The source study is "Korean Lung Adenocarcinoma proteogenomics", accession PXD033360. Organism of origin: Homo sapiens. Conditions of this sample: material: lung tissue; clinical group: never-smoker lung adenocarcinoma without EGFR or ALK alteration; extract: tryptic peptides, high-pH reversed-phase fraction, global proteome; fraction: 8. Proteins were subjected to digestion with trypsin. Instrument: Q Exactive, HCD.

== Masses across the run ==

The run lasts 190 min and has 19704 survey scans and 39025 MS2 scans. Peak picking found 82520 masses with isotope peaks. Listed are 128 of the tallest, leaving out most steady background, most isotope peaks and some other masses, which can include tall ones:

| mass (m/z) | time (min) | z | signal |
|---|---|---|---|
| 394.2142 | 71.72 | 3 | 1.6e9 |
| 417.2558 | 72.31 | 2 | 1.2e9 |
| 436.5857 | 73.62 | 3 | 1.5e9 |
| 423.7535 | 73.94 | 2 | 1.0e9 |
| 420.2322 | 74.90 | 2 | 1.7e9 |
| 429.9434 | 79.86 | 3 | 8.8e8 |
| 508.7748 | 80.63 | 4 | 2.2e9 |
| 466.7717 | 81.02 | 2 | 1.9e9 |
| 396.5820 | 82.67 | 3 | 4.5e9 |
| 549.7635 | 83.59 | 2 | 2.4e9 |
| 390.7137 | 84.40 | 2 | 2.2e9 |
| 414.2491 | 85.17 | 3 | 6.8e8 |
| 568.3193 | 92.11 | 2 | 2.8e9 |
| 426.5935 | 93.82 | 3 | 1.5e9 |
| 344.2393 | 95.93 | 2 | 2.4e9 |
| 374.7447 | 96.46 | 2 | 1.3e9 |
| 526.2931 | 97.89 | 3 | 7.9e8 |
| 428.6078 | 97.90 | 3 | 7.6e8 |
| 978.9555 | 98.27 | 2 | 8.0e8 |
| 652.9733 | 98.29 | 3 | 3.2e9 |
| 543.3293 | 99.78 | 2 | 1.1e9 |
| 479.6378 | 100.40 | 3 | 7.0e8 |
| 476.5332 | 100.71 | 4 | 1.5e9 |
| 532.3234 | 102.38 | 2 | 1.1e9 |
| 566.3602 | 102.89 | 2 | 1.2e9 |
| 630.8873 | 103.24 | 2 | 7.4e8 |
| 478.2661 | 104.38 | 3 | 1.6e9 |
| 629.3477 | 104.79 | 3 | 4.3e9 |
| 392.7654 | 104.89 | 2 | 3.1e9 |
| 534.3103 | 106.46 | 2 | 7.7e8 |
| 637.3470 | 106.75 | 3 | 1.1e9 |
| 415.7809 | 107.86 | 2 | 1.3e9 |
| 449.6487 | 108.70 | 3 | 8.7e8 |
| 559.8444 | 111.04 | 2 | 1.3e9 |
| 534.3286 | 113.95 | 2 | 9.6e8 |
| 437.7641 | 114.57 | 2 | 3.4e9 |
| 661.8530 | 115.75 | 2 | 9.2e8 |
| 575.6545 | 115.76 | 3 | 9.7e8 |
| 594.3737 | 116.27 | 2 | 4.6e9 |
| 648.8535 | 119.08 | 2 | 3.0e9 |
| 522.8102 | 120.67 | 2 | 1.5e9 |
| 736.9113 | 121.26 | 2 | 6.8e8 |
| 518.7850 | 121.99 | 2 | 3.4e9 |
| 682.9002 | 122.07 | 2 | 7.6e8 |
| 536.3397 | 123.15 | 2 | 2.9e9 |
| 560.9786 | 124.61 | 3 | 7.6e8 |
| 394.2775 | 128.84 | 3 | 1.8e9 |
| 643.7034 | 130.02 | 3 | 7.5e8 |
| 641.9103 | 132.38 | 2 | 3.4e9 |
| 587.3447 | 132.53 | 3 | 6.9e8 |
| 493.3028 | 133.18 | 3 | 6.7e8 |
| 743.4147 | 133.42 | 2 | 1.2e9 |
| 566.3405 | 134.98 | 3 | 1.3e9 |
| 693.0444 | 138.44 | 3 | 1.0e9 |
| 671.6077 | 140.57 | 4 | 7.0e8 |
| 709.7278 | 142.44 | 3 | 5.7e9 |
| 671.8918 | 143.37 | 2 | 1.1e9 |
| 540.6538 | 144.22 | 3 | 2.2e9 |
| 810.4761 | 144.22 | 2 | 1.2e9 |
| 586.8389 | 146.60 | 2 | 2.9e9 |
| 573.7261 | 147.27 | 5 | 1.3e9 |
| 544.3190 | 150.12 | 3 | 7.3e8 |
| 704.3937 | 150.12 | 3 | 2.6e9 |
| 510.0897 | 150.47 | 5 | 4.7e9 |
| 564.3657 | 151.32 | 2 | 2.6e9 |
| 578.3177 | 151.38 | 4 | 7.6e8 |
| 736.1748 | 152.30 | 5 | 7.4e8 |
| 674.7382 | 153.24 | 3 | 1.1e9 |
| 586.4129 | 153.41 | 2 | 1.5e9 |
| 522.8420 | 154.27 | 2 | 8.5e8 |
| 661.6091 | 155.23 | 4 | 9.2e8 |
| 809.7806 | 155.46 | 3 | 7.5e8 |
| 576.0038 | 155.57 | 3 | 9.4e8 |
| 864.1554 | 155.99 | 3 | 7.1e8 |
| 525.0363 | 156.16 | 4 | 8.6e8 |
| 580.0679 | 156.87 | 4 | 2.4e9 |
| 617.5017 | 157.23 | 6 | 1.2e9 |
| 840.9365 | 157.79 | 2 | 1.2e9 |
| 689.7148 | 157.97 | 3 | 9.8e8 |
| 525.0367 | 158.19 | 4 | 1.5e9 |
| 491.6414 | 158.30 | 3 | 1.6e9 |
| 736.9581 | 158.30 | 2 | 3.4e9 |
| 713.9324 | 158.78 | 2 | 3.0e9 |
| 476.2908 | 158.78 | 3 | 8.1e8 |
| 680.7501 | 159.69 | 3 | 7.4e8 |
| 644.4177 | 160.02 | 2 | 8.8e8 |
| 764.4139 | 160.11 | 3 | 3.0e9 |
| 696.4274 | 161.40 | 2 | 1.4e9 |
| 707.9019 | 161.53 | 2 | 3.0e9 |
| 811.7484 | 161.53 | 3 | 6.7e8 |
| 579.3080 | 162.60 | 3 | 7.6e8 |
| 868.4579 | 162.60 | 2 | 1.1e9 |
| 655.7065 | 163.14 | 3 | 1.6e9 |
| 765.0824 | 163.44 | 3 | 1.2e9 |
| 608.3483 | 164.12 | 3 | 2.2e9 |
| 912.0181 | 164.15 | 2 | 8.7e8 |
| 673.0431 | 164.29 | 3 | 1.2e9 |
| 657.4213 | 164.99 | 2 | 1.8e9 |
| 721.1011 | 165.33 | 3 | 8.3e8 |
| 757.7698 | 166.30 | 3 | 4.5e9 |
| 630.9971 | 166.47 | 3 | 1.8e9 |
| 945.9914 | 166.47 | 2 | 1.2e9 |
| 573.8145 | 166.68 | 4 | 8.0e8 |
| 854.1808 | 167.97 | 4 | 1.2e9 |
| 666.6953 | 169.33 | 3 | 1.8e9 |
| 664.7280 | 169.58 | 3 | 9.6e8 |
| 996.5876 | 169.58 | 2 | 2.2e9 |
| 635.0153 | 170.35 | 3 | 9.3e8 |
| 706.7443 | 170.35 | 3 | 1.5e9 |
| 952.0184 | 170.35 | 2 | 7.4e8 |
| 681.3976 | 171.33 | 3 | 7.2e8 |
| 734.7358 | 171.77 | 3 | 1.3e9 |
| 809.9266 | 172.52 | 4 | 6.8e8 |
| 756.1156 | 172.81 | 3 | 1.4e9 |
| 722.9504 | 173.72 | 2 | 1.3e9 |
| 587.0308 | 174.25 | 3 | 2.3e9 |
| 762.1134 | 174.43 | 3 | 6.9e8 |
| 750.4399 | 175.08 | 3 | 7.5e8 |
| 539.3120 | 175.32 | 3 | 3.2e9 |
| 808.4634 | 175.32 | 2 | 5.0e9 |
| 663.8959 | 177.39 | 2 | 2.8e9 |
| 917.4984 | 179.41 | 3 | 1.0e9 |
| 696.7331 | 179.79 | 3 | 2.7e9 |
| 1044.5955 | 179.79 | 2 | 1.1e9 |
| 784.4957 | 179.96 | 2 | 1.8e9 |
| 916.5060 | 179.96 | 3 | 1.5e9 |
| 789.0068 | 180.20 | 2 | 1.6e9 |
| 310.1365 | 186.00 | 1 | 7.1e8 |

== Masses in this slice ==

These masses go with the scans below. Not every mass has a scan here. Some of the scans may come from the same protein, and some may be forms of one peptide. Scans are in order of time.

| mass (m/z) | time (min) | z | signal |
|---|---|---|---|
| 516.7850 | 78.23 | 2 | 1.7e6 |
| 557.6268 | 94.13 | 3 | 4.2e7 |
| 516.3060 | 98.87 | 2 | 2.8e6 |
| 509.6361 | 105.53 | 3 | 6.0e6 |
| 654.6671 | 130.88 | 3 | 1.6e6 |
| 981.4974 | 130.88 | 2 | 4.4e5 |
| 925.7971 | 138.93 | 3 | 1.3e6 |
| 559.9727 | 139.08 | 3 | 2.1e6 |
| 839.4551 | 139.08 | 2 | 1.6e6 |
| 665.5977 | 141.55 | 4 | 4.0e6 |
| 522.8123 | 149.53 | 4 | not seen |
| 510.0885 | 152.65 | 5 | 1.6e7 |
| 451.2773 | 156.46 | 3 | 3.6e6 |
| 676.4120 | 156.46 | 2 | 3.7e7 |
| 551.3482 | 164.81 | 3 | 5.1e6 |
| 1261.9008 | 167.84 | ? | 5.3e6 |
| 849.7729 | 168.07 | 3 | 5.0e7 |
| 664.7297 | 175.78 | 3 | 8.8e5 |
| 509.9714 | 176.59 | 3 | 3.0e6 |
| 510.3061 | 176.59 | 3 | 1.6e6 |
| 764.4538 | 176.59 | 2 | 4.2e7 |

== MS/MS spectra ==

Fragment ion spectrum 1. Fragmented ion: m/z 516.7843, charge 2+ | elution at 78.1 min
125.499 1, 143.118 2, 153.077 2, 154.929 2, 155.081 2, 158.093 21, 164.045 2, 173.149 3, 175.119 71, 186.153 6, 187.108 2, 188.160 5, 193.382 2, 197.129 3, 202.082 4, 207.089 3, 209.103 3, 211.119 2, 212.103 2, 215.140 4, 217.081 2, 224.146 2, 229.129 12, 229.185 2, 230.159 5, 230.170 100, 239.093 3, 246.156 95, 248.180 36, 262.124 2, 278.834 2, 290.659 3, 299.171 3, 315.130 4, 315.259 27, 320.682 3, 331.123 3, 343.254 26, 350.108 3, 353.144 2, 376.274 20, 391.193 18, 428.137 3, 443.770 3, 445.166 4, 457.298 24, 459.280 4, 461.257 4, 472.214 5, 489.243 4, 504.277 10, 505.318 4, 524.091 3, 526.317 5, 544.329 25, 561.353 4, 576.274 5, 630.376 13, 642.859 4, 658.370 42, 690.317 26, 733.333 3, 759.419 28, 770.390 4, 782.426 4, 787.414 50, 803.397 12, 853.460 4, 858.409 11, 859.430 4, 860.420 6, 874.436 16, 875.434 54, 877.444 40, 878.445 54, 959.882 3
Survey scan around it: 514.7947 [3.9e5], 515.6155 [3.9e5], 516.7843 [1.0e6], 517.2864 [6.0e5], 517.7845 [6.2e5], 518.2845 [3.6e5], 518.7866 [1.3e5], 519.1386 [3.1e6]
Annotation: {"175.119": "y1 +R", "246.156": "y2 +A", "489.243": "y4 +NE", "576.274": "y5 +S", "690.317": "y6 +N", "343.254": "b1 +(+229.16)-L", "457.298": "b2 +N", "544.329": "b3 +S", "658.370": "b4 +N", "787.414": "b5 +E", "158.093": "y1-NH3", "229.129": "y2-NH3", "472.214": "y4-NH3", "526.317": "b3-H2O", "770.390": "b5-NH3", "315.259": "a1", "630.376": "a4", "759.419": "a5", "202.082": "internal NS", "315.130": "internal NEA", "331.123": "internal SNE", "445.166": "internal NSNE", "230.170": "tag ion"}
Suggested sequence: (+229.16)-LNSNEAR, probability 0.98
Protein: DNA-dependent protein kinase catalytic subunit (PRKDC, P78527)

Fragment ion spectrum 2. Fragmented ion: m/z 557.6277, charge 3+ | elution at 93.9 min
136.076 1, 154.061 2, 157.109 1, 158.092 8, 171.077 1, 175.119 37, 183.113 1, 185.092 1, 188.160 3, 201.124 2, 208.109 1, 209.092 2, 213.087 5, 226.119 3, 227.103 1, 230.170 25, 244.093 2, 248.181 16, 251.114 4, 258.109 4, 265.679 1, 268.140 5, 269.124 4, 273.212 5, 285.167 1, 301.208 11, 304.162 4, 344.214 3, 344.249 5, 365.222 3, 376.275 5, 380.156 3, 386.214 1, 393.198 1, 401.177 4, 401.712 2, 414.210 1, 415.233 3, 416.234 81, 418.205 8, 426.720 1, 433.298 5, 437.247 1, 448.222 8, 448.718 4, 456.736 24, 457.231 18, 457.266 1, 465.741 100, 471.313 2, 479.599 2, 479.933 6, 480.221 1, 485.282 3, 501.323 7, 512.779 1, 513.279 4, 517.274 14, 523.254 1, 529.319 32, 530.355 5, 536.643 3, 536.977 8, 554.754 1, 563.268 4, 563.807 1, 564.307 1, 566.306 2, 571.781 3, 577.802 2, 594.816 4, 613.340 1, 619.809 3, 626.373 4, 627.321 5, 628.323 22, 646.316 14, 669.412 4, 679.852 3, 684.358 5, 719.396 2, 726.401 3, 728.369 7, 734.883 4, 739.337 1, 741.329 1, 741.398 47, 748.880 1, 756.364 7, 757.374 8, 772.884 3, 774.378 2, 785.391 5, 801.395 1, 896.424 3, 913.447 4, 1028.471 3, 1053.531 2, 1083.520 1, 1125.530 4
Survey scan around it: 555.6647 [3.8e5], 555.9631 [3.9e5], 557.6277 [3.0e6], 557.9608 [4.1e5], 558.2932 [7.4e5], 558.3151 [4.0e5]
Annotation: {"175.119": "y1 +R", "304.162": "y2 +E", "418.205": "y3 +N", "517.274": "y4 +V", "646.316": "y5 +E", "401.712": "y6++ +R", "465.741": "y7++ +Q", "523.254": "y8++ +D", "571.781": "y9++ +P", "628.323": "y10++ +L", "301.208": "b1 +(+229.16)-A", "416.234": "b2 +D", "529.319": "b3 +L", "626.373": "b4 +P", "741.398": "b5 +D", "513.279": "b7++ +QR", "577.802": "b8++ +E", "684.358": "b10++ +VN", "748.880": "b11++ +E", "157.109": "y1-H2O", "158.092": "y1-NH3", "401.177": "y3-NH3", "785.391": "y6-NH3", "393.198": "y6-NH3++", "913.447": "y7-NH3", "456.736": "y7-H2O++", "457.231": "y7-NH3++", "1028.471": "y8-NH3", "1125.530": "y9-NH3", "563.268": "y9-NH3++", "619.809": "y10-NH3++", "273.212": "a1", "501.323": "a3", "185.092": "internal PD-CO", "213.087": "internal PD", "244.093": "internal DQ", "285.167": "internal QR", "414.210": "internal QRE", "230.170": "tag ion"}
Suggested sequence: (+229.16)-ADLPDQREVNER, probability 0.99
Protein: Ras-related protein Rab-27B (RAB27B, O00194)

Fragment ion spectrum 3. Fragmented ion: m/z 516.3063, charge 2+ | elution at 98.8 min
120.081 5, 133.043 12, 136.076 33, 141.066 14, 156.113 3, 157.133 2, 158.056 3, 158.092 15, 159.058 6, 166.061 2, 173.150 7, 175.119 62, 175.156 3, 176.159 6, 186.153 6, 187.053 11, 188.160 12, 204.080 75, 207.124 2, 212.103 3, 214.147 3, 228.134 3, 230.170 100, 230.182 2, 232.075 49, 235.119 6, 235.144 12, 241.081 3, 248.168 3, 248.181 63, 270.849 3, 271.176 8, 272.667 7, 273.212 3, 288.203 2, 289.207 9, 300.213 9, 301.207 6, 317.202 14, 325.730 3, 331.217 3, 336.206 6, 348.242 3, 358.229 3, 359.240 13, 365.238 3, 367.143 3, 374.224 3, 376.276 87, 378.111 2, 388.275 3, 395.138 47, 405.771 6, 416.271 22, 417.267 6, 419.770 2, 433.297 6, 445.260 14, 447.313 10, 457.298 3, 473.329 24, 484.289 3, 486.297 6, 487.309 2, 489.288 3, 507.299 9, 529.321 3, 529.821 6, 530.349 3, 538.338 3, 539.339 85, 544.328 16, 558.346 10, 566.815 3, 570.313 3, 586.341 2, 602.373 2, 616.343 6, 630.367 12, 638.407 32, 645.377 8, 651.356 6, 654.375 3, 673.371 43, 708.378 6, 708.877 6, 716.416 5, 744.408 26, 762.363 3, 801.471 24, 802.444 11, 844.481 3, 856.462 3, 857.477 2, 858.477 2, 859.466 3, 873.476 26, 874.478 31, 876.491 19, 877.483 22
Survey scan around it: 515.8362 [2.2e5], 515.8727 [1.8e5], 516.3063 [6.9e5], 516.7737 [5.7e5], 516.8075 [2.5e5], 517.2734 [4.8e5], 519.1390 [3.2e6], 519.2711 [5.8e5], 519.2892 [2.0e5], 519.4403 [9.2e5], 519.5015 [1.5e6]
Annotation: {"175.119": "y1 +R", "288.203": "y2 +L", "359.240": "y3 +A", "616.343": "y5 +QE", "317.202": "b1 +(+229.16)-S", "416.271": "b2 +V", "544.328": "b3 +Q", "673.371": "b4 +E", "744.408": "b5 +A", "158.092": "y1-NH3", "271.176": "y2-NH3", "289.207": "a1", "388.275": "a2", "645.377": "a4", "716.416": "a5", "507.299": "parent-H2O++", "230.170": "tag ion"}
Suggested sequence: (+229.16)-SVQEALR, probability 0.95
Protein: Ketohexokinase (KHK, P50053)

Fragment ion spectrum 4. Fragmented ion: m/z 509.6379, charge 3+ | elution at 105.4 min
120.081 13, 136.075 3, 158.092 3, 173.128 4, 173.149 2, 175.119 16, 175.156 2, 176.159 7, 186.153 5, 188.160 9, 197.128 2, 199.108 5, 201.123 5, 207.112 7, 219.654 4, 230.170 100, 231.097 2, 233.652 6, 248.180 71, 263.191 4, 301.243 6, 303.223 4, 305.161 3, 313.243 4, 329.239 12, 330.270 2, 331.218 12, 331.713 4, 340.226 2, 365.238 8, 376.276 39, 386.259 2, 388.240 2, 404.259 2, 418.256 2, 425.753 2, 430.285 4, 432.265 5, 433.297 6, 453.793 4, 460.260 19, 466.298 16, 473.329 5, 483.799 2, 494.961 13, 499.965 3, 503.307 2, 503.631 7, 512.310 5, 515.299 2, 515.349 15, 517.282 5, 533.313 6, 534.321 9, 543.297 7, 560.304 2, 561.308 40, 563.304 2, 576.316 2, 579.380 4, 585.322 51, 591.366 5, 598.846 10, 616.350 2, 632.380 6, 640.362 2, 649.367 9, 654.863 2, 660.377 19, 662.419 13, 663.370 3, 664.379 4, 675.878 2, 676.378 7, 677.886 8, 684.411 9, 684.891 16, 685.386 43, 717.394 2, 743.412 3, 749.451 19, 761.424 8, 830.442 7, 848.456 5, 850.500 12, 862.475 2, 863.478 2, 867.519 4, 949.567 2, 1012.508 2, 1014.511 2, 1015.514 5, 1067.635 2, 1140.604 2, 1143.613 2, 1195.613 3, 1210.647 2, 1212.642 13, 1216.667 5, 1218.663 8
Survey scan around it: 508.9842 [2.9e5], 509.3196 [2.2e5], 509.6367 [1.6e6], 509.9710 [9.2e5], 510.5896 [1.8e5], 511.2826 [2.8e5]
Annotation: {"376.276": "y1 +K(+229.16)", "340.226": "y3++ +FR", "867.519": "y5 +TS", "483.799": "y6++ +V", "1067.635": "y7 +T", "534.321": "y7++", "598.846": "y8++ +E", "331.218": "b1 +(+229.16)-T", "460.260": "b2 +E", "561.308": "b3 +T", "660.377": "b4 +V", "761.424": "b5 +T", "848.456": "b6 +S", "576.316": "b8++ +FR", "515.349": "y2-NH3", "662.419": "y3-NH3", "331.713": "y3-NH3++", "749.451": "y4-NH3", "850.500": "y5-NH3", "425.753": "y5-NH3++", "949.567": "y6-NH3", "543.297": "b3-H2O", "743.412": "b5-H2O", "830.442": "b6-H2O", "303.223": "a1", "432.265": "a2", "533.313": "a3", "632.380": "a4", "503.631": "parent-H2O+++", "120.081": "imm F", "230.170": "tag ion"}
Suggested sequence: (+229.16)-TETVTSFRK(+229.16), probability 0.99
Protein: DNA-dependent protein kinase catalytic subunit (PRKDC, P78527)

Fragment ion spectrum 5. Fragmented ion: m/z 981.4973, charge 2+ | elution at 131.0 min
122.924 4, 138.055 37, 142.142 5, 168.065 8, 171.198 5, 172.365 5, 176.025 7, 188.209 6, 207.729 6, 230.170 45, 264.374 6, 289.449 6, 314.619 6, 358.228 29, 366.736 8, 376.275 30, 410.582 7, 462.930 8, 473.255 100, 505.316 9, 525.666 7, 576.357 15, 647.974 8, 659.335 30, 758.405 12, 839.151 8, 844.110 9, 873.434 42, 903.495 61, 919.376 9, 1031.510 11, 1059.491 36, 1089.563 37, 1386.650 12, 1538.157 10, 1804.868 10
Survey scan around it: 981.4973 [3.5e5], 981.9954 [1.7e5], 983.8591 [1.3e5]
Annotation: {"376.275": "y1 +K(+229.16)", "505.316": "y2 +E", "576.357": "y3 +A", "903.495": "y6 +PTE", "1089.563": "y8 +GE", "358.228": "b1 +(+229.16)-Q", "473.255": "b2 +D", "659.335": "b3 +W", "758.405": "b4 +V", "873.434": "b5 +D", "1059.491": "b7 +GE", "1386.650": "b10 +PTE", "230.170": "tag ion"}
Suggested sequence: (+229.16)-QDWVDGEPTEAEK(+229.16), probability 0.99
Protein: DNA-dependent protein kinase catalytic subunit (PRKDC, P78527)

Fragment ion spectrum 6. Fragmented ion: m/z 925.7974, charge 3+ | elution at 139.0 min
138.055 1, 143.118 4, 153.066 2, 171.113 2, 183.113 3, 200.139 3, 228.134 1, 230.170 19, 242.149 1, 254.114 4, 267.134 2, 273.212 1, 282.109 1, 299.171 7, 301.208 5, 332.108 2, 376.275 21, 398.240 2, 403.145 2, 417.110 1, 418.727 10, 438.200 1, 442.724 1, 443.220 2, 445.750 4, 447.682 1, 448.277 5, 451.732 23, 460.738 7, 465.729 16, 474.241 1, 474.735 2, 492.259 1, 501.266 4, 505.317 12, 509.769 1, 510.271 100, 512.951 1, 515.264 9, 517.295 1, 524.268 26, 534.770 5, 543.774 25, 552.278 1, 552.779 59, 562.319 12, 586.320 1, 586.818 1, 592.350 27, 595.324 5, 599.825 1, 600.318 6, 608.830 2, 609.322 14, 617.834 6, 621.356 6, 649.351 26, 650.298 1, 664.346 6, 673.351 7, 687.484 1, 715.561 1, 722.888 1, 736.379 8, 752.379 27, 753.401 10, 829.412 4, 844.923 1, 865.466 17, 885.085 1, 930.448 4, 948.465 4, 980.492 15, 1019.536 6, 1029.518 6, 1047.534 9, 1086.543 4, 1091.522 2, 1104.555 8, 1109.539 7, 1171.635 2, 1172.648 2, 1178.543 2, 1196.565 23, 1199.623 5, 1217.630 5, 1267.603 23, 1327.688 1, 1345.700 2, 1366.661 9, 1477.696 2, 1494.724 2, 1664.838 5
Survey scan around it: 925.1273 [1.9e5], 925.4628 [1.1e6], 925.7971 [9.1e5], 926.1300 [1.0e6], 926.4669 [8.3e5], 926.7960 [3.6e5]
Annotation: {"376.275": "y1 +K(+229.16)", "505.317": "y2 +E", "592.350": "y3 +S", "752.379": "y4 +C(+57.02)", "865.466": "y5 +L", "980.492": "y6 +D", "1109.539": "y7 +E", "1196.565": "y8 +S", "1267.603": "y9 +A", "1366.661": "y10 +V", "1494.724": "y11 +Q", "1664.838": "y13 +GI", "301.208": "b1 +(+229.16)-A", "448.277": "b2 +F", "562.319": "b3 +N", "649.351": "b4 +S", "736.379": "b5 +S", "1091.522": "y7-H2O", "1477.696": "y11-NH3", "948.465": "b7-CH4SO", "1047.534": "b8-CH4SO", "1104.555": "b9-CH4SO", "1217.630": "b10-CH4SO", "1345.700": "b11-CH4SO", "273.212": "a1", "621.356": "a4", "299.171": "internal GIQ", "332.108": "internal SED", "398.240": "internal VGIQ", "403.145": "internal ASED", "230.170": "tag ion"}
Suggested sequence: (+229.16)-AFNSSM(+15.99)EVGIQVASEDLC(+57.02)SEK(+229.16), probability 0.90
Protein: Isoform 2 of Acyl-coenzyme A thioesterase 11 (ACOT11, Q8WXI4-2) (or a close relative)

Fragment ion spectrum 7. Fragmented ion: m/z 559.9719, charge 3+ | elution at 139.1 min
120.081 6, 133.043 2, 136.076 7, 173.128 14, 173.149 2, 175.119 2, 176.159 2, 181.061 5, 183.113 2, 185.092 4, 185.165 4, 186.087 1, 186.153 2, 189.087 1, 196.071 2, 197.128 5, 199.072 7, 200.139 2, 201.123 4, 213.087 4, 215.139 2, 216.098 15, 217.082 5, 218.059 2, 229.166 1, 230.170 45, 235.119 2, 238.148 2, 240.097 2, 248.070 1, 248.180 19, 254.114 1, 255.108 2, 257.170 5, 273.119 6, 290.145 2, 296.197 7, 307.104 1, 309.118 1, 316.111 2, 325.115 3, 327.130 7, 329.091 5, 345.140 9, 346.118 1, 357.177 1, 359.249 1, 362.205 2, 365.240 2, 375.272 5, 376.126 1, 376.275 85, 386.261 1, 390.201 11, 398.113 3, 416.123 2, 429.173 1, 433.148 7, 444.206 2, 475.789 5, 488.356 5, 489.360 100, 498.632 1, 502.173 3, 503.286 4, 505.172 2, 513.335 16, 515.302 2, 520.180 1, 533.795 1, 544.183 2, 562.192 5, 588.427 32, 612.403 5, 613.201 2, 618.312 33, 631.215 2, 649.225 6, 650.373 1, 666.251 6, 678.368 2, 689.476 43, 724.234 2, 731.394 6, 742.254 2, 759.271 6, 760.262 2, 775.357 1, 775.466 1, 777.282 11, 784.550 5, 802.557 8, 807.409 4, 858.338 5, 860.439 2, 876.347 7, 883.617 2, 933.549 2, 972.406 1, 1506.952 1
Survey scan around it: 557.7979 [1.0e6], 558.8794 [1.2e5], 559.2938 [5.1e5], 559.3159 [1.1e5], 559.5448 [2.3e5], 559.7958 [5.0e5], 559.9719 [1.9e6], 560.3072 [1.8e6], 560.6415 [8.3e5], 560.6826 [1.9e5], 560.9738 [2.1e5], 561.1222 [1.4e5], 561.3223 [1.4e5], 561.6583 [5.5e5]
Annotation: {"376.275": "y1 +K(+229.16)", "489.360": "y2 +L", "588.427": "y3 +V", "689.476": "y4 +T", "802.557": "y5 +L", "216.098": "b2 +SQ", "273.119": "b3 +G", "433.148": "b4 +C(+57.02)", "520.180": "b5 +S", "649.225": "b6 +E", "777.282": "b7 +Q", "876.347": "b8 +V", "359.249": "y1-NH3", "784.550": "y5-H2O", "883.617": "y6-H2O", "199.072": "b2-NH3", "255.108": "b3-H2O", "416.123": "b4-NH3", "502.173": "b5-H2O", "631.215": "b6-H2O", "759.271": "b7-H2O", "760.262": "b7-NH3", "858.338": "b8-H2O", "972.406": "b9-NH3", "173.128": "internal TV-CO", "183.113": "internal TV-H2O", "186.087": "internal QG", "189.087": "internal SE-CO", "197.128": "internal LT-H2O", "201.123": "internal TV", "215.139": "internal LT", "217.082": "internal SE", "218.059": "internal GC(+57.02)", "248.070": "internal C(+57.02)S", "327.130": "internal SEQ-H2O", "345.140": "internal SEQ", "346.118": "internal QGC(+57.02)", "357.177": "internal EQV", "444.206": "internal SEQV", "505.172": "internal C(+57.02)SEQ", "133.043": "imm C(cam)", "230.170": "tag ion"}
Suggested sequence: SQGC(+57.02)SEQVLTVLK(+229.16), probability 0.99
Protein: DNA-dependent protein kinase catalytic subunit (PRKDC, P78527)

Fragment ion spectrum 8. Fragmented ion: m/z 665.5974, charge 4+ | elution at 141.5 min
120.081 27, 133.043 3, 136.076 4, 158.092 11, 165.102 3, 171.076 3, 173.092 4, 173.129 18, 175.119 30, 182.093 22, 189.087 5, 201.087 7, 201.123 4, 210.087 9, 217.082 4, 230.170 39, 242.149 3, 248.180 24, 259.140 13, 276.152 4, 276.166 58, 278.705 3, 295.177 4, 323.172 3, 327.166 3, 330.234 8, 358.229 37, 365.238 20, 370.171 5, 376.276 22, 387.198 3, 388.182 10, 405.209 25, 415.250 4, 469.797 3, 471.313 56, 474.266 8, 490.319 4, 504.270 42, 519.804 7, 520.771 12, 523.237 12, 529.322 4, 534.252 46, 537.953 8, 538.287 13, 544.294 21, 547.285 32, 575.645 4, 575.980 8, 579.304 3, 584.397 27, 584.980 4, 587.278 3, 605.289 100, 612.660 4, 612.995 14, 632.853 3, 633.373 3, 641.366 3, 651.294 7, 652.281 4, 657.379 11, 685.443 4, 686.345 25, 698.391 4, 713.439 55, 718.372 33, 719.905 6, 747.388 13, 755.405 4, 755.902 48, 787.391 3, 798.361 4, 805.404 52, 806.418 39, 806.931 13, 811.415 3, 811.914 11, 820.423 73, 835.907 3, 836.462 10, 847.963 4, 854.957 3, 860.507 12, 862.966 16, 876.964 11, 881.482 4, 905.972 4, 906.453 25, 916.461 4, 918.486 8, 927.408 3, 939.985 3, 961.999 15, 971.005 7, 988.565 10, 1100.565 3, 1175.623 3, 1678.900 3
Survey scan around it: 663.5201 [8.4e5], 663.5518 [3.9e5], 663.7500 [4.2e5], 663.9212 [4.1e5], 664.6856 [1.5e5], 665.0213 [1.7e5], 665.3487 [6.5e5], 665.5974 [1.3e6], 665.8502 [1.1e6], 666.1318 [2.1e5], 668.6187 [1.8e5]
Annotation: {"175.119": "y1 +R", "276.166": "y2 +T", "405.209": "y3 +E", "534.252": "y4 +E", "605.289": "y5 +A", "718.372": "y6 +L", "805.404": "y7 +S", "906.453": "y8 +T", "835.907": "y14++", "358.229": "b1 +(+229.16)-Q", "471.313": "b2 +L", "584.397": "b3 +I", "713.439": "b4 +E", "860.507": "b5 +F", "988.565": "b6 +Q", "641.366": "b8++ +HR", "698.391": "b9++ +N", "755.902": "b10++ +D", "504.270": "b10+++", "820.423": "b11++ +E", "547.285": "b11+++", "876.964": "b12++ +L", "584.980": "b12+++", "971.005": "b14++ +TS", "158.092": "y1-NH3", "259.140": "y2-NH3", "387.198": "y3-H2O", "388.182": "y3-NH3", "587.278": "y5-H2O", "787.391": "y7-H2O", "632.853": "b8-NH3++", "747.388": "b10-NH3++", "811.415": "b11-H2O++", "811.914": "b11-NH3++", "918.486": "b13-H2O++", "961.999": "b14-H2O++", "330.234": "a1", "685.443": "a4", "171.076": "internal TS-H2O", "173.092": "internal AE-CO", "173.129": "internal SL-CO", "189.087": "internal TS", "201.087": "internal AE", "201.123": "internal SL", "523.237": "internal HRND", "120.081": "imm F", "230.170": "tag ion"}
Suggested sequence: (+229.16)-QLIEFQHRNDELTSLAEETR at M+1, probability 0.99
Protein: Protein Hook homolog 1 (HOOK1, Q9UJC3)

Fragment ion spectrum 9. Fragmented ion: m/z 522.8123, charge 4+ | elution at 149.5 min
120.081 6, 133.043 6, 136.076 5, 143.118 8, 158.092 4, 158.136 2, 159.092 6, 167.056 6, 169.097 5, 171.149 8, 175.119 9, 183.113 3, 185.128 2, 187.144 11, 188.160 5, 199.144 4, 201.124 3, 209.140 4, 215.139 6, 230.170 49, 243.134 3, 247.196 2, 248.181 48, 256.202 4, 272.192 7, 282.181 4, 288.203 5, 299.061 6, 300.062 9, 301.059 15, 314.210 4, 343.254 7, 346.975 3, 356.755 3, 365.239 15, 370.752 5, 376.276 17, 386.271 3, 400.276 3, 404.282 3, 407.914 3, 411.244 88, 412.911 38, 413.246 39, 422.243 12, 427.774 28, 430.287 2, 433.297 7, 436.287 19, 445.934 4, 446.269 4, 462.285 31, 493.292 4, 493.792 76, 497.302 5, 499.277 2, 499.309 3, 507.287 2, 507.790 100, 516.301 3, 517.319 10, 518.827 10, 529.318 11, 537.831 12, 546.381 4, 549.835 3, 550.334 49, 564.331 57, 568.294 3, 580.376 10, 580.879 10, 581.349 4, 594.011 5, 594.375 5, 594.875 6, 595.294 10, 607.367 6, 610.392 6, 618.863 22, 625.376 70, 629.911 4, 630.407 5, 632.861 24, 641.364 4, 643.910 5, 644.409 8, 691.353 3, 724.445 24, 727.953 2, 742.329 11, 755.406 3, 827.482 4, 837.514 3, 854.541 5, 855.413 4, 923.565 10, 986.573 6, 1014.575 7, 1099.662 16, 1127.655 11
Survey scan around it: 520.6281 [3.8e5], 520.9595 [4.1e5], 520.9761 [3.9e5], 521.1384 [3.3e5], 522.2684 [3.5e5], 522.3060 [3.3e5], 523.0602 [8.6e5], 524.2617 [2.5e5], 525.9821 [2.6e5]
Annotation: nothing assigned
Suggested sequence: unidentified

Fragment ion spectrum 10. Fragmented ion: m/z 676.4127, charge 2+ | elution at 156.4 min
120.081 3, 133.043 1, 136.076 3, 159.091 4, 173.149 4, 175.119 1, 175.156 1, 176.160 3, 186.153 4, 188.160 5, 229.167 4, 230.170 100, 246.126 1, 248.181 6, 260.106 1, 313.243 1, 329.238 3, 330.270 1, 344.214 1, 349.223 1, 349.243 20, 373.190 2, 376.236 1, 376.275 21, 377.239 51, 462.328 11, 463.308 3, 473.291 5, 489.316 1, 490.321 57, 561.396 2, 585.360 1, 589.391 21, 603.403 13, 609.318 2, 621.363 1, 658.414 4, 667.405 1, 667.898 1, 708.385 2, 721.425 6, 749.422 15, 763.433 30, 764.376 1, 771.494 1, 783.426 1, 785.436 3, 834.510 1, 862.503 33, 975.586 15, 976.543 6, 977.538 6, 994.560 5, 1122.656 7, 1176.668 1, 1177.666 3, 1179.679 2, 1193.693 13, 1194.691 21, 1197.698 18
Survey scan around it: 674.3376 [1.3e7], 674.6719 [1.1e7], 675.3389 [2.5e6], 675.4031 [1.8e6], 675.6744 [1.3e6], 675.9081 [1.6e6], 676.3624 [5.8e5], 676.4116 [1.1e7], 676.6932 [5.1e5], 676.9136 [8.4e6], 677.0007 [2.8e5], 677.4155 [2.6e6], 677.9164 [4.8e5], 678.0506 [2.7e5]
Annotation: {"376.275": "y1 +K(+229.16)", "603.403": "y3 +LN", "763.433": "y4 +C(+57.02)", "975.586": "y6 +IV", "377.239": "b1 +(+229.16)-F", "490.321": "b2 +I", "589.391": "b3 +V", "749.422": "b4 +C(+57.02)", "862.503": "b5 +L", "976.543": "b6 +N", "473.291": "y2-NH3", "349.243": "a1", "462.328": "a2", "561.396": "a3", "721.425": "a4", "834.510": "a5", "667.405": "parent-H2O++", "667.898": "parent-NH3++", "260.106": "internal VC(+57.02)", "373.190": "internal IVC(+57.02)", "120.081": "imm F", "133.043": "imm C(cam)", "230.170": "tag ion"}
Suggested sequence: (+229.16)-FIVC(+57.02)LNK(+229.16), probability 0.99
Protein: DNA-dependent protein kinase catalytic subunit (PRKDC, P78527)

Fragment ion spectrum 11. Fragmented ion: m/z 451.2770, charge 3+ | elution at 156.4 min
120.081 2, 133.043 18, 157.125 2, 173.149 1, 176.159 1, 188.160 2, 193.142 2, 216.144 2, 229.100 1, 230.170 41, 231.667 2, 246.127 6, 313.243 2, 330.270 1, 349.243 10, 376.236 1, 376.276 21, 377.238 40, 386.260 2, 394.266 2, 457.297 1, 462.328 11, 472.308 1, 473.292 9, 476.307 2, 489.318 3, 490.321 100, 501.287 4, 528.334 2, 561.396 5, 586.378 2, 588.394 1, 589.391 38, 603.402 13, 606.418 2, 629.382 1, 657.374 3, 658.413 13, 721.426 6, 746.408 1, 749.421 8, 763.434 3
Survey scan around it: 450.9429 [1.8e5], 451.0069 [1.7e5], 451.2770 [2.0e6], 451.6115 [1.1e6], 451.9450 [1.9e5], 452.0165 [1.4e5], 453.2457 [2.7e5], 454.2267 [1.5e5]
The same neutral mass as scan 10, in a different charge state and at about the same time. Shared peaks include that scan's b1, b2, b3, b4, y1, y3 and y4.
Annotation: {"376.276": "y1 +K(+229.16)", "603.402": "y3 +LN", "763.434": "y4 +C(+57.02)", "377.238": "b1 +(+229.16)-F", "490.321": "b2 +I", "589.391": "b3 +V", "749.421": "b4 +C(+57.02)", "473.292": "y2-NH3", "586.378": "y3-NH3", "746.408": "y4-NH3", "472.308": "b2-H2O", "349.243": "a1", "462.328": "a2", "561.396": "a3", "721.426": "a4", "120.081": "imm F", "133.043": "imm C(cam)", "230.170": "tag ion"}
Suggested sequence: (+229.16)-FIVC(+57.02)LNK(+229.16), probability 0.99
Protein: DNA-dependent protein kinase catalytic subunit (PRKDC, P78527)

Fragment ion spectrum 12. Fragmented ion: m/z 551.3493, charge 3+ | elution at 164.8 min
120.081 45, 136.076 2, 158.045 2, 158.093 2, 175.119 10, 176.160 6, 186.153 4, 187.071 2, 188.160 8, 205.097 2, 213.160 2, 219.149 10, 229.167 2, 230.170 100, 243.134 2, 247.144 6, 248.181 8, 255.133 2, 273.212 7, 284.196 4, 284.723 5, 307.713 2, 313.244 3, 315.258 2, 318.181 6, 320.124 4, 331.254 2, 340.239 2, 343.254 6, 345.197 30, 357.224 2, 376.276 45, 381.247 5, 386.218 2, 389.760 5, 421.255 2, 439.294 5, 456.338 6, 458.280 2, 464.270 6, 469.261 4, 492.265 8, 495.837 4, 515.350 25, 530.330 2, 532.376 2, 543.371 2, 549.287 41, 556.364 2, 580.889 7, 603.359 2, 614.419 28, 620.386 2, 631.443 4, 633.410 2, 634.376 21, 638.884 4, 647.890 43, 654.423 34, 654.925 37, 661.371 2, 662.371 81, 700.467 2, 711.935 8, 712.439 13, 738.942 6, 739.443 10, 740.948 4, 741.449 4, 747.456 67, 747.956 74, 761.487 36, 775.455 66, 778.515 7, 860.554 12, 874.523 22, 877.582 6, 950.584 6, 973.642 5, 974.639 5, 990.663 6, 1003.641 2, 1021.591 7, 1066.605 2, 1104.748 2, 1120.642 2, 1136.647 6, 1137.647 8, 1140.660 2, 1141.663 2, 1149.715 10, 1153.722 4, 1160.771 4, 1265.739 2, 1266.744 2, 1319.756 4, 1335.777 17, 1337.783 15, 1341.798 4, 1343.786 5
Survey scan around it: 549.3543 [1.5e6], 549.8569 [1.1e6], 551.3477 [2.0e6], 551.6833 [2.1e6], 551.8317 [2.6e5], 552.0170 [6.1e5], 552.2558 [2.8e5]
Annotation: {"376.276": "y1 +K(+229.16)", "532.376": "y2 +R", "631.443": "y3 +V", "778.515": "y4 +F", "389.760": "y4++", "877.582": "y5 +V", "439.294": "y5++", "990.663": "y6 +L", "495.837": "y6++", "1160.771": "y8 +GL", "580.889": "y8++", "654.423": "y9++ +F", "345.197": "b1 +(+229.16)-D", "492.265": "b2 +F", "549.287": "b3 +G", "662.371": "b4 +L", "775.455": "b5 +L", "874.523": "b6 +V", "1021.591": "b7 +F", "638.884": "b9++ +VR", "515.350": "y2-NH3", "614.419": "y3-NH3", "307.713": "y3-NH3++", "761.487": "y4-NH3", "381.247": "y4-NH3++", "860.554": "y5-NH3", "973.642": "y6-NH3", "464.270": "a2", "634.376": "a4", "747.456": "a5", "205.097": "internal FG", "213.160": "internal LV", "219.149": "internal VF-CO", "247.144": "internal VF", "284.196": "internal GLL", "318.181": "internal FGL", "120.081": "imm F", "230.170": "tag ion", "654.925": "y9++ iso1", "974.639": "y6-NH3 iso1"}
Suggested sequence: (+229.16)-DFGLLVFVRK(+229.16), probability 0.99
Protein: DNA-dependent protein kinase catalytic subunit (PRKDC, P78527)

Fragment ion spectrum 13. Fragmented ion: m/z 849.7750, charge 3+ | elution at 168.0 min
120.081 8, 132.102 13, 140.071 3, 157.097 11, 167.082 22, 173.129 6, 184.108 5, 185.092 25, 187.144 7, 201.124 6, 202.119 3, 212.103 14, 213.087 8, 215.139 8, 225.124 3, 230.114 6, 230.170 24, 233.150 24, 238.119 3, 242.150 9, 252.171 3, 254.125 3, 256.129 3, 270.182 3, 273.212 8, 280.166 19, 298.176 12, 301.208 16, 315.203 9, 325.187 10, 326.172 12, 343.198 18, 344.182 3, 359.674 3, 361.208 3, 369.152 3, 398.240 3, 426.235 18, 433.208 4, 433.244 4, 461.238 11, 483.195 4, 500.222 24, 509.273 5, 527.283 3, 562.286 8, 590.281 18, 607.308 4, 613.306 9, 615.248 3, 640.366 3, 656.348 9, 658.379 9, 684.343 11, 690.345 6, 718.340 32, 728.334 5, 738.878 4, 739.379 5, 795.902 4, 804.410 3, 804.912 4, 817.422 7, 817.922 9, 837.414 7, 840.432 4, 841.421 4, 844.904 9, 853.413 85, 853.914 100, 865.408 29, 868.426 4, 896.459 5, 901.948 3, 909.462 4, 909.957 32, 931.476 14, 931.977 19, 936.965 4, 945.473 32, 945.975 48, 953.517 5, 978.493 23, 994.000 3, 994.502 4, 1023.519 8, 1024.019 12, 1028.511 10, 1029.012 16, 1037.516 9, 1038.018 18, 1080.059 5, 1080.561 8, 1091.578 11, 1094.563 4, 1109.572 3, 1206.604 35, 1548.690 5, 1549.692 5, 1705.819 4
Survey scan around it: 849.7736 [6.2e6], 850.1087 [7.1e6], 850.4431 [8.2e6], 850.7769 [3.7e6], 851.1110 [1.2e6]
Annotation: {"132.102": "y1 +L", "233.150": "y2 +T", "361.208": "y3 +Q", "658.379": "y6 +PSL", "301.208": "b1 +(+229.16)-A", "461.238": "b2 +C(+57.02)", "590.281": "b3 +E", "718.340": "b4 +Q", "865.408": "b5 +F", "978.493": "b6 +L", "1091.578": "b7 +L", "1206.604": "b8 +D", "738.878": "b10++ +NR", "795.902": "b11++ +N", "1705.819": "b12 +D", "853.413": "b12++", "909.957": "b13++ +L", "945.473": "b14++ +A", "994.000": "b15++ +P", "1037.516": "b16++ +S", "215.139": "y2-H2O", "343.198": "y3-H2O", "344.182": "y3-NH3", "640.366": "y6-H2O", "844.904": "b12-NH3++", "936.965": "b14-NH3++", "1028.511": "b16-H2O++", "1029.012": "b16-NH3++", "273.212": "a1", "433.244": "a2", "562.286": "a3", "690.345": "a4", "837.414": "a5", "157.097": "internal PS-CO", "167.082": "internal PS-H2O", "173.129": "internal SL-CO", "185.092": "internal PS", "201.124": "internal SL", "202.119": "internal QT-CO", "212.103": "internal QT-H2O", "230.114": "internal QT", "238.119": "internal APS-H2O", "242.150": "internal LQ", "256.129": "internal APS", "280.166": "internal PSL-H2O", "298.176": "internal PSL", "426.235": "internal PSLQ", "500.222": "internal DNRN", "527.283": "internal PSLQT", "120.081": "imm F", "230.170": "tag ion", "739.379": "b10++ iso1", "853.914": "b12++ iso1", "945.975": "b14++ iso1", "994.502": "b15++ iso1", "1038.018": "b16++ iso1"}
Suggested sequence: (+229.16)-AC(+57.02)EQFLLDNRNDLAPSLQTL, probability 0.99
Protein: Isoform 2 of Acyl-coenzyme A thioesterase 11 (ACOT11, Q8WXI4-2)

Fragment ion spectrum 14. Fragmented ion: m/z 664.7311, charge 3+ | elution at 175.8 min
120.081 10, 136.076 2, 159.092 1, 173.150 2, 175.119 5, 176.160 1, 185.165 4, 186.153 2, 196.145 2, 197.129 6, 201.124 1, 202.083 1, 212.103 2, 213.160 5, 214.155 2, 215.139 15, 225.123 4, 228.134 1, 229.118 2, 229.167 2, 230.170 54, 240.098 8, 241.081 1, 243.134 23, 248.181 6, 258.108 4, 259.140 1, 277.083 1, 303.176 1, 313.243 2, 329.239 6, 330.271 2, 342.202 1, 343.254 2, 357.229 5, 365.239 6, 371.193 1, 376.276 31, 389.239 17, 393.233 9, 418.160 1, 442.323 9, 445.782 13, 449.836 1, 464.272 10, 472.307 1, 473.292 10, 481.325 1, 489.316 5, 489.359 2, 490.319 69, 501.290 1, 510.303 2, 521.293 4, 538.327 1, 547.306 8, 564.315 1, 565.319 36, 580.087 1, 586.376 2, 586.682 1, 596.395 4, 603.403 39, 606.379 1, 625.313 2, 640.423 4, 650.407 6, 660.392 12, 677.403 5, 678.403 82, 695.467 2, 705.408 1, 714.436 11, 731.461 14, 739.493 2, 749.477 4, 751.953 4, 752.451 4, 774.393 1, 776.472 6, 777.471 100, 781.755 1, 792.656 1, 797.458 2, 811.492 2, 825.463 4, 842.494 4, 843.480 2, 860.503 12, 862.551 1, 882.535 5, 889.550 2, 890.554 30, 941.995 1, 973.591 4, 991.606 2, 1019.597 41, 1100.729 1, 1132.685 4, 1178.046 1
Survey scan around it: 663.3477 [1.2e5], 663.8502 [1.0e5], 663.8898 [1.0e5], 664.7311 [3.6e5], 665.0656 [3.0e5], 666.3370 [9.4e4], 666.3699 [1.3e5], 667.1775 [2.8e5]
Annotation: {"376.276": "y1 +K(+229.16)", "490.319": "y2 +N", "603.403": "y3 +L", "731.461": "y4 +Q", "860.503": "y5 +E", "973.591": "y6 +L", "714.436": "y10++", "393.233": "b1 +(+229.16)-Y", "464.272": "b2 +A", "565.319": "b3 +T", "678.403": "b4 +I", "777.471": "b5 +V", "890.554": "b6 +L", "1019.597": "b7 +E", "1132.685": "b8 +L", "472.307": "y2-H2O", "473.292": "y2-NH3", "586.376": "y3-NH3", "842.494": "y5-H2O", "843.480": "y5-NH3", "547.306": "b3-H2O", "660.392": "b4-H2O", "365.239": "a1", "650.407": "a4", "749.477": "a5", "991.606": "a7", "185.165": "internal IV-CO", "197.129": "internal TI-H2O", "213.160": "internal IV", "215.139": "internal TI", "225.123": "internal LE-H2O", "228.134": "internal LN", "240.098": "internal EQ-H2O", "243.134": "internal LE", "258.108": "internal EQ", "342.202": "internal VLE", "371.193": "internal LEQ", "136.076": "imm Y", "230.170": "tag ion"}
Suggested sequence: (+229.16)-YATIVLELEQLNK(+229.16), probability 0.99
Protein: Protein lin-9 homolog (LIN9, Q5TKA1)

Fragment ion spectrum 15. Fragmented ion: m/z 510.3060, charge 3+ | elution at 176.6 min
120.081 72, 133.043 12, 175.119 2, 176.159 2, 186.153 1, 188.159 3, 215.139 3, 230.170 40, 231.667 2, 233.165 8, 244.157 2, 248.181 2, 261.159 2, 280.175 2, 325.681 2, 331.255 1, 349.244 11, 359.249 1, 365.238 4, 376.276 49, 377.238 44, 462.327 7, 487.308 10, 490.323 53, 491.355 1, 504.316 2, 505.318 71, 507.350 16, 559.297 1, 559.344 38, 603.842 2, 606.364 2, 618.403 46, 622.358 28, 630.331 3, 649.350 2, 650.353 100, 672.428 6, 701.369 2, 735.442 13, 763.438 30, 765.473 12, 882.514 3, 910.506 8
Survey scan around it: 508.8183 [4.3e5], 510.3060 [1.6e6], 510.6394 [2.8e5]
Annotation: {"376.276": "y1 +K(+229.16)", "505.318": "y2 +E", "618.403": "y3 +L", "765.473": "y4 +F", "377.238": "b1 +(+229.16)-F", "490.323": "b2 +L", "650.353": "b3 +C(+57.02)", "763.438": "b4 +I", "910.506": "b5 +F", "359.249": "y1-NH3", "487.308": "y2-H2O", "244.157": "y2-H2O++", "349.244": "a1", "462.327": "a2", "622.358": "a3", "735.442": "a4", "882.514": "a5", "233.165": "internal IF-CO", "261.159": "internal IF", "120.081": "imm F", "133.043": "imm C(cam)", "230.170": "tag ion"}
Suggested sequence: (+229.16)-FLC(+57.02)IFLEK(+229.16) at M+1, probability 0.99
Protein: DNA-dependent protein kinase catalytic subunit (PRKDC, P78527)

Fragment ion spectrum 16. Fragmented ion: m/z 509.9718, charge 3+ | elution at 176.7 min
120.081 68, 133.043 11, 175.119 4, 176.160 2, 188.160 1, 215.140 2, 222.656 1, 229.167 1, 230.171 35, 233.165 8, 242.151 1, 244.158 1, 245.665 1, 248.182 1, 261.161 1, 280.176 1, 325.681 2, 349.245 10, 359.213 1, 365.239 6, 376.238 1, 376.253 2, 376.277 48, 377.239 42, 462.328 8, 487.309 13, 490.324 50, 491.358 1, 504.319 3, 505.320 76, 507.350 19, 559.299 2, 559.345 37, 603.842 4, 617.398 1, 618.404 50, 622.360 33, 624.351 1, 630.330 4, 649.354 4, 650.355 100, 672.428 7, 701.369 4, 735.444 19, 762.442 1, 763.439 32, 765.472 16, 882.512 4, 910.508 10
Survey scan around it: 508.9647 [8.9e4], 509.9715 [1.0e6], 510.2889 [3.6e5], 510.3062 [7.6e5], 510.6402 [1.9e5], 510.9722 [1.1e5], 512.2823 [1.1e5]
Annotation: {"376.277": "y1 +K(+229.16)", "505.320": "y2 +E", "618.404": "y3 +L", "765.472": "y4 +F", "377.239": "b1 +(+229.16)-F", "490.324": "b2 +L", "650.355": "b3 +C(+57.02)", "763.439": "b4 +I", "910.508": "b5 +F", "487.309": "y2-H2O", "244.158": "y2-H2O++", "349.245": "a1", "462.328": "a2", "622.360": "a3", "735.444": "a4", "882.512": "a5", "233.165": "internal IF-CO", "261.161": "internal IF", "120.081": "imm F", "133.043": "imm C(cam)", "230.171": "tag ion"}
Suggested sequence: (+229.16)-FLC(+57.02)IFLEK(+229.16), probability 0.99
Protein: DNA-dependent protein kinase catalytic subunit (PRKDC, P78527)

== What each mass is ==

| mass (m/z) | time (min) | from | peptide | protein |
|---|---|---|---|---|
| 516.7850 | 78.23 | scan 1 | (+229.16)-LNSNEAR | PRKDC |
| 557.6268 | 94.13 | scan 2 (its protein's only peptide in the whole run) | (+229.16)-ADLPDQREVNER | RAB27B (rests on one peptide) |
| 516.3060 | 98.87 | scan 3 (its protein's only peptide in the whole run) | (+229.16)-SVQEALR | KHK (rests on one peptide) |
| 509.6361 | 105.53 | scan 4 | (+229.16)-TETVTSFRK(+229.16) | PRKDC |
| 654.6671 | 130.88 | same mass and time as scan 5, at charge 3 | (+229.16)-QDWVDGEPTEAEK(+229.16) | PRKDC |
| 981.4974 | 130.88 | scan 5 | (+229.16)-QDWVDGEPTEAEK(+229.16) | PRKDC |
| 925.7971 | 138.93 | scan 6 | (+229.16)-AFNSSM(+15.99)EVGIQVASEDLC(+57.02)SEK(+229.16) | ACOT11 (or a close relative) |
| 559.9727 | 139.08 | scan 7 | SQGC(+57.02)SEQVLTVLK(+229.16) | PRKDC |
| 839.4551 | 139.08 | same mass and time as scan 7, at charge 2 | SQGC(+57.02)SEQVLTVLK(+229.16) | PRKDC |
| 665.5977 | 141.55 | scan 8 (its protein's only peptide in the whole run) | (+229.16)-QLIEFQHRNDELTSLAEETR at M+1 | HOOK1 (rests on one peptide) |
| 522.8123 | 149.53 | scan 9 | unlabelled | - |
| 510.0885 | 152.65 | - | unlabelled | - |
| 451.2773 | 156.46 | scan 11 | (+229.16)-FIVC(+57.02)LNK(+229.16) | PRKDC |
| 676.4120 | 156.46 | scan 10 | (+229.16)-FIVC(+57.02)LNK(+229.16) | PRKDC |
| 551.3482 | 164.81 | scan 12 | (+229.16)-DFGLLVFVRK(+229.16) | PRKDC |
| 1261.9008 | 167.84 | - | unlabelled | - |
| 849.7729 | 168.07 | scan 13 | (+229.16)-AC(+57.02)EQFLLDNRNDLAPSLQTL | ACOT11 |
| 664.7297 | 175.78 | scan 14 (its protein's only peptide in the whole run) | (+229.16)-YATIVLELEQLNK(+229.16) | LIN9 (rests on one peptide) |
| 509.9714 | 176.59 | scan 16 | (+229.16)-FLC(+57.02)IFLEK(+229.16) | PRKDC |
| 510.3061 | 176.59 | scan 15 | (+229.16)-FLC(+57.02)IFLEK(+229.16) at M+1 | PRKDC |
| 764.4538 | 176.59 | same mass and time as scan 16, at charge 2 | (+229.16)-FLC(+57.02)IFLEK(+229.16) | PRKDC |

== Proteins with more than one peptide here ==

- Scans 1, 4, 5, 7, 10, 11, 12, 15 and 16: 7 peptides of DNA-dependent protein kinase catalytic subunit (PRKDC, P78527). These scans cover residues 62-71, 88-95, 2360-2366, 2979-2991, 3290-3302, 3456-3462 and 3865-3873 of its 4128 residues.
- Scans 6 and 13: 2 peptides of Isoform 2 of Acyl-coenzyme A thioesterase 11 (ACOT11, Q8WXI4-2). These scans cover residues 118-138 and 575-594 of its 594 residues. 1 of the peptides could also come from a close relative.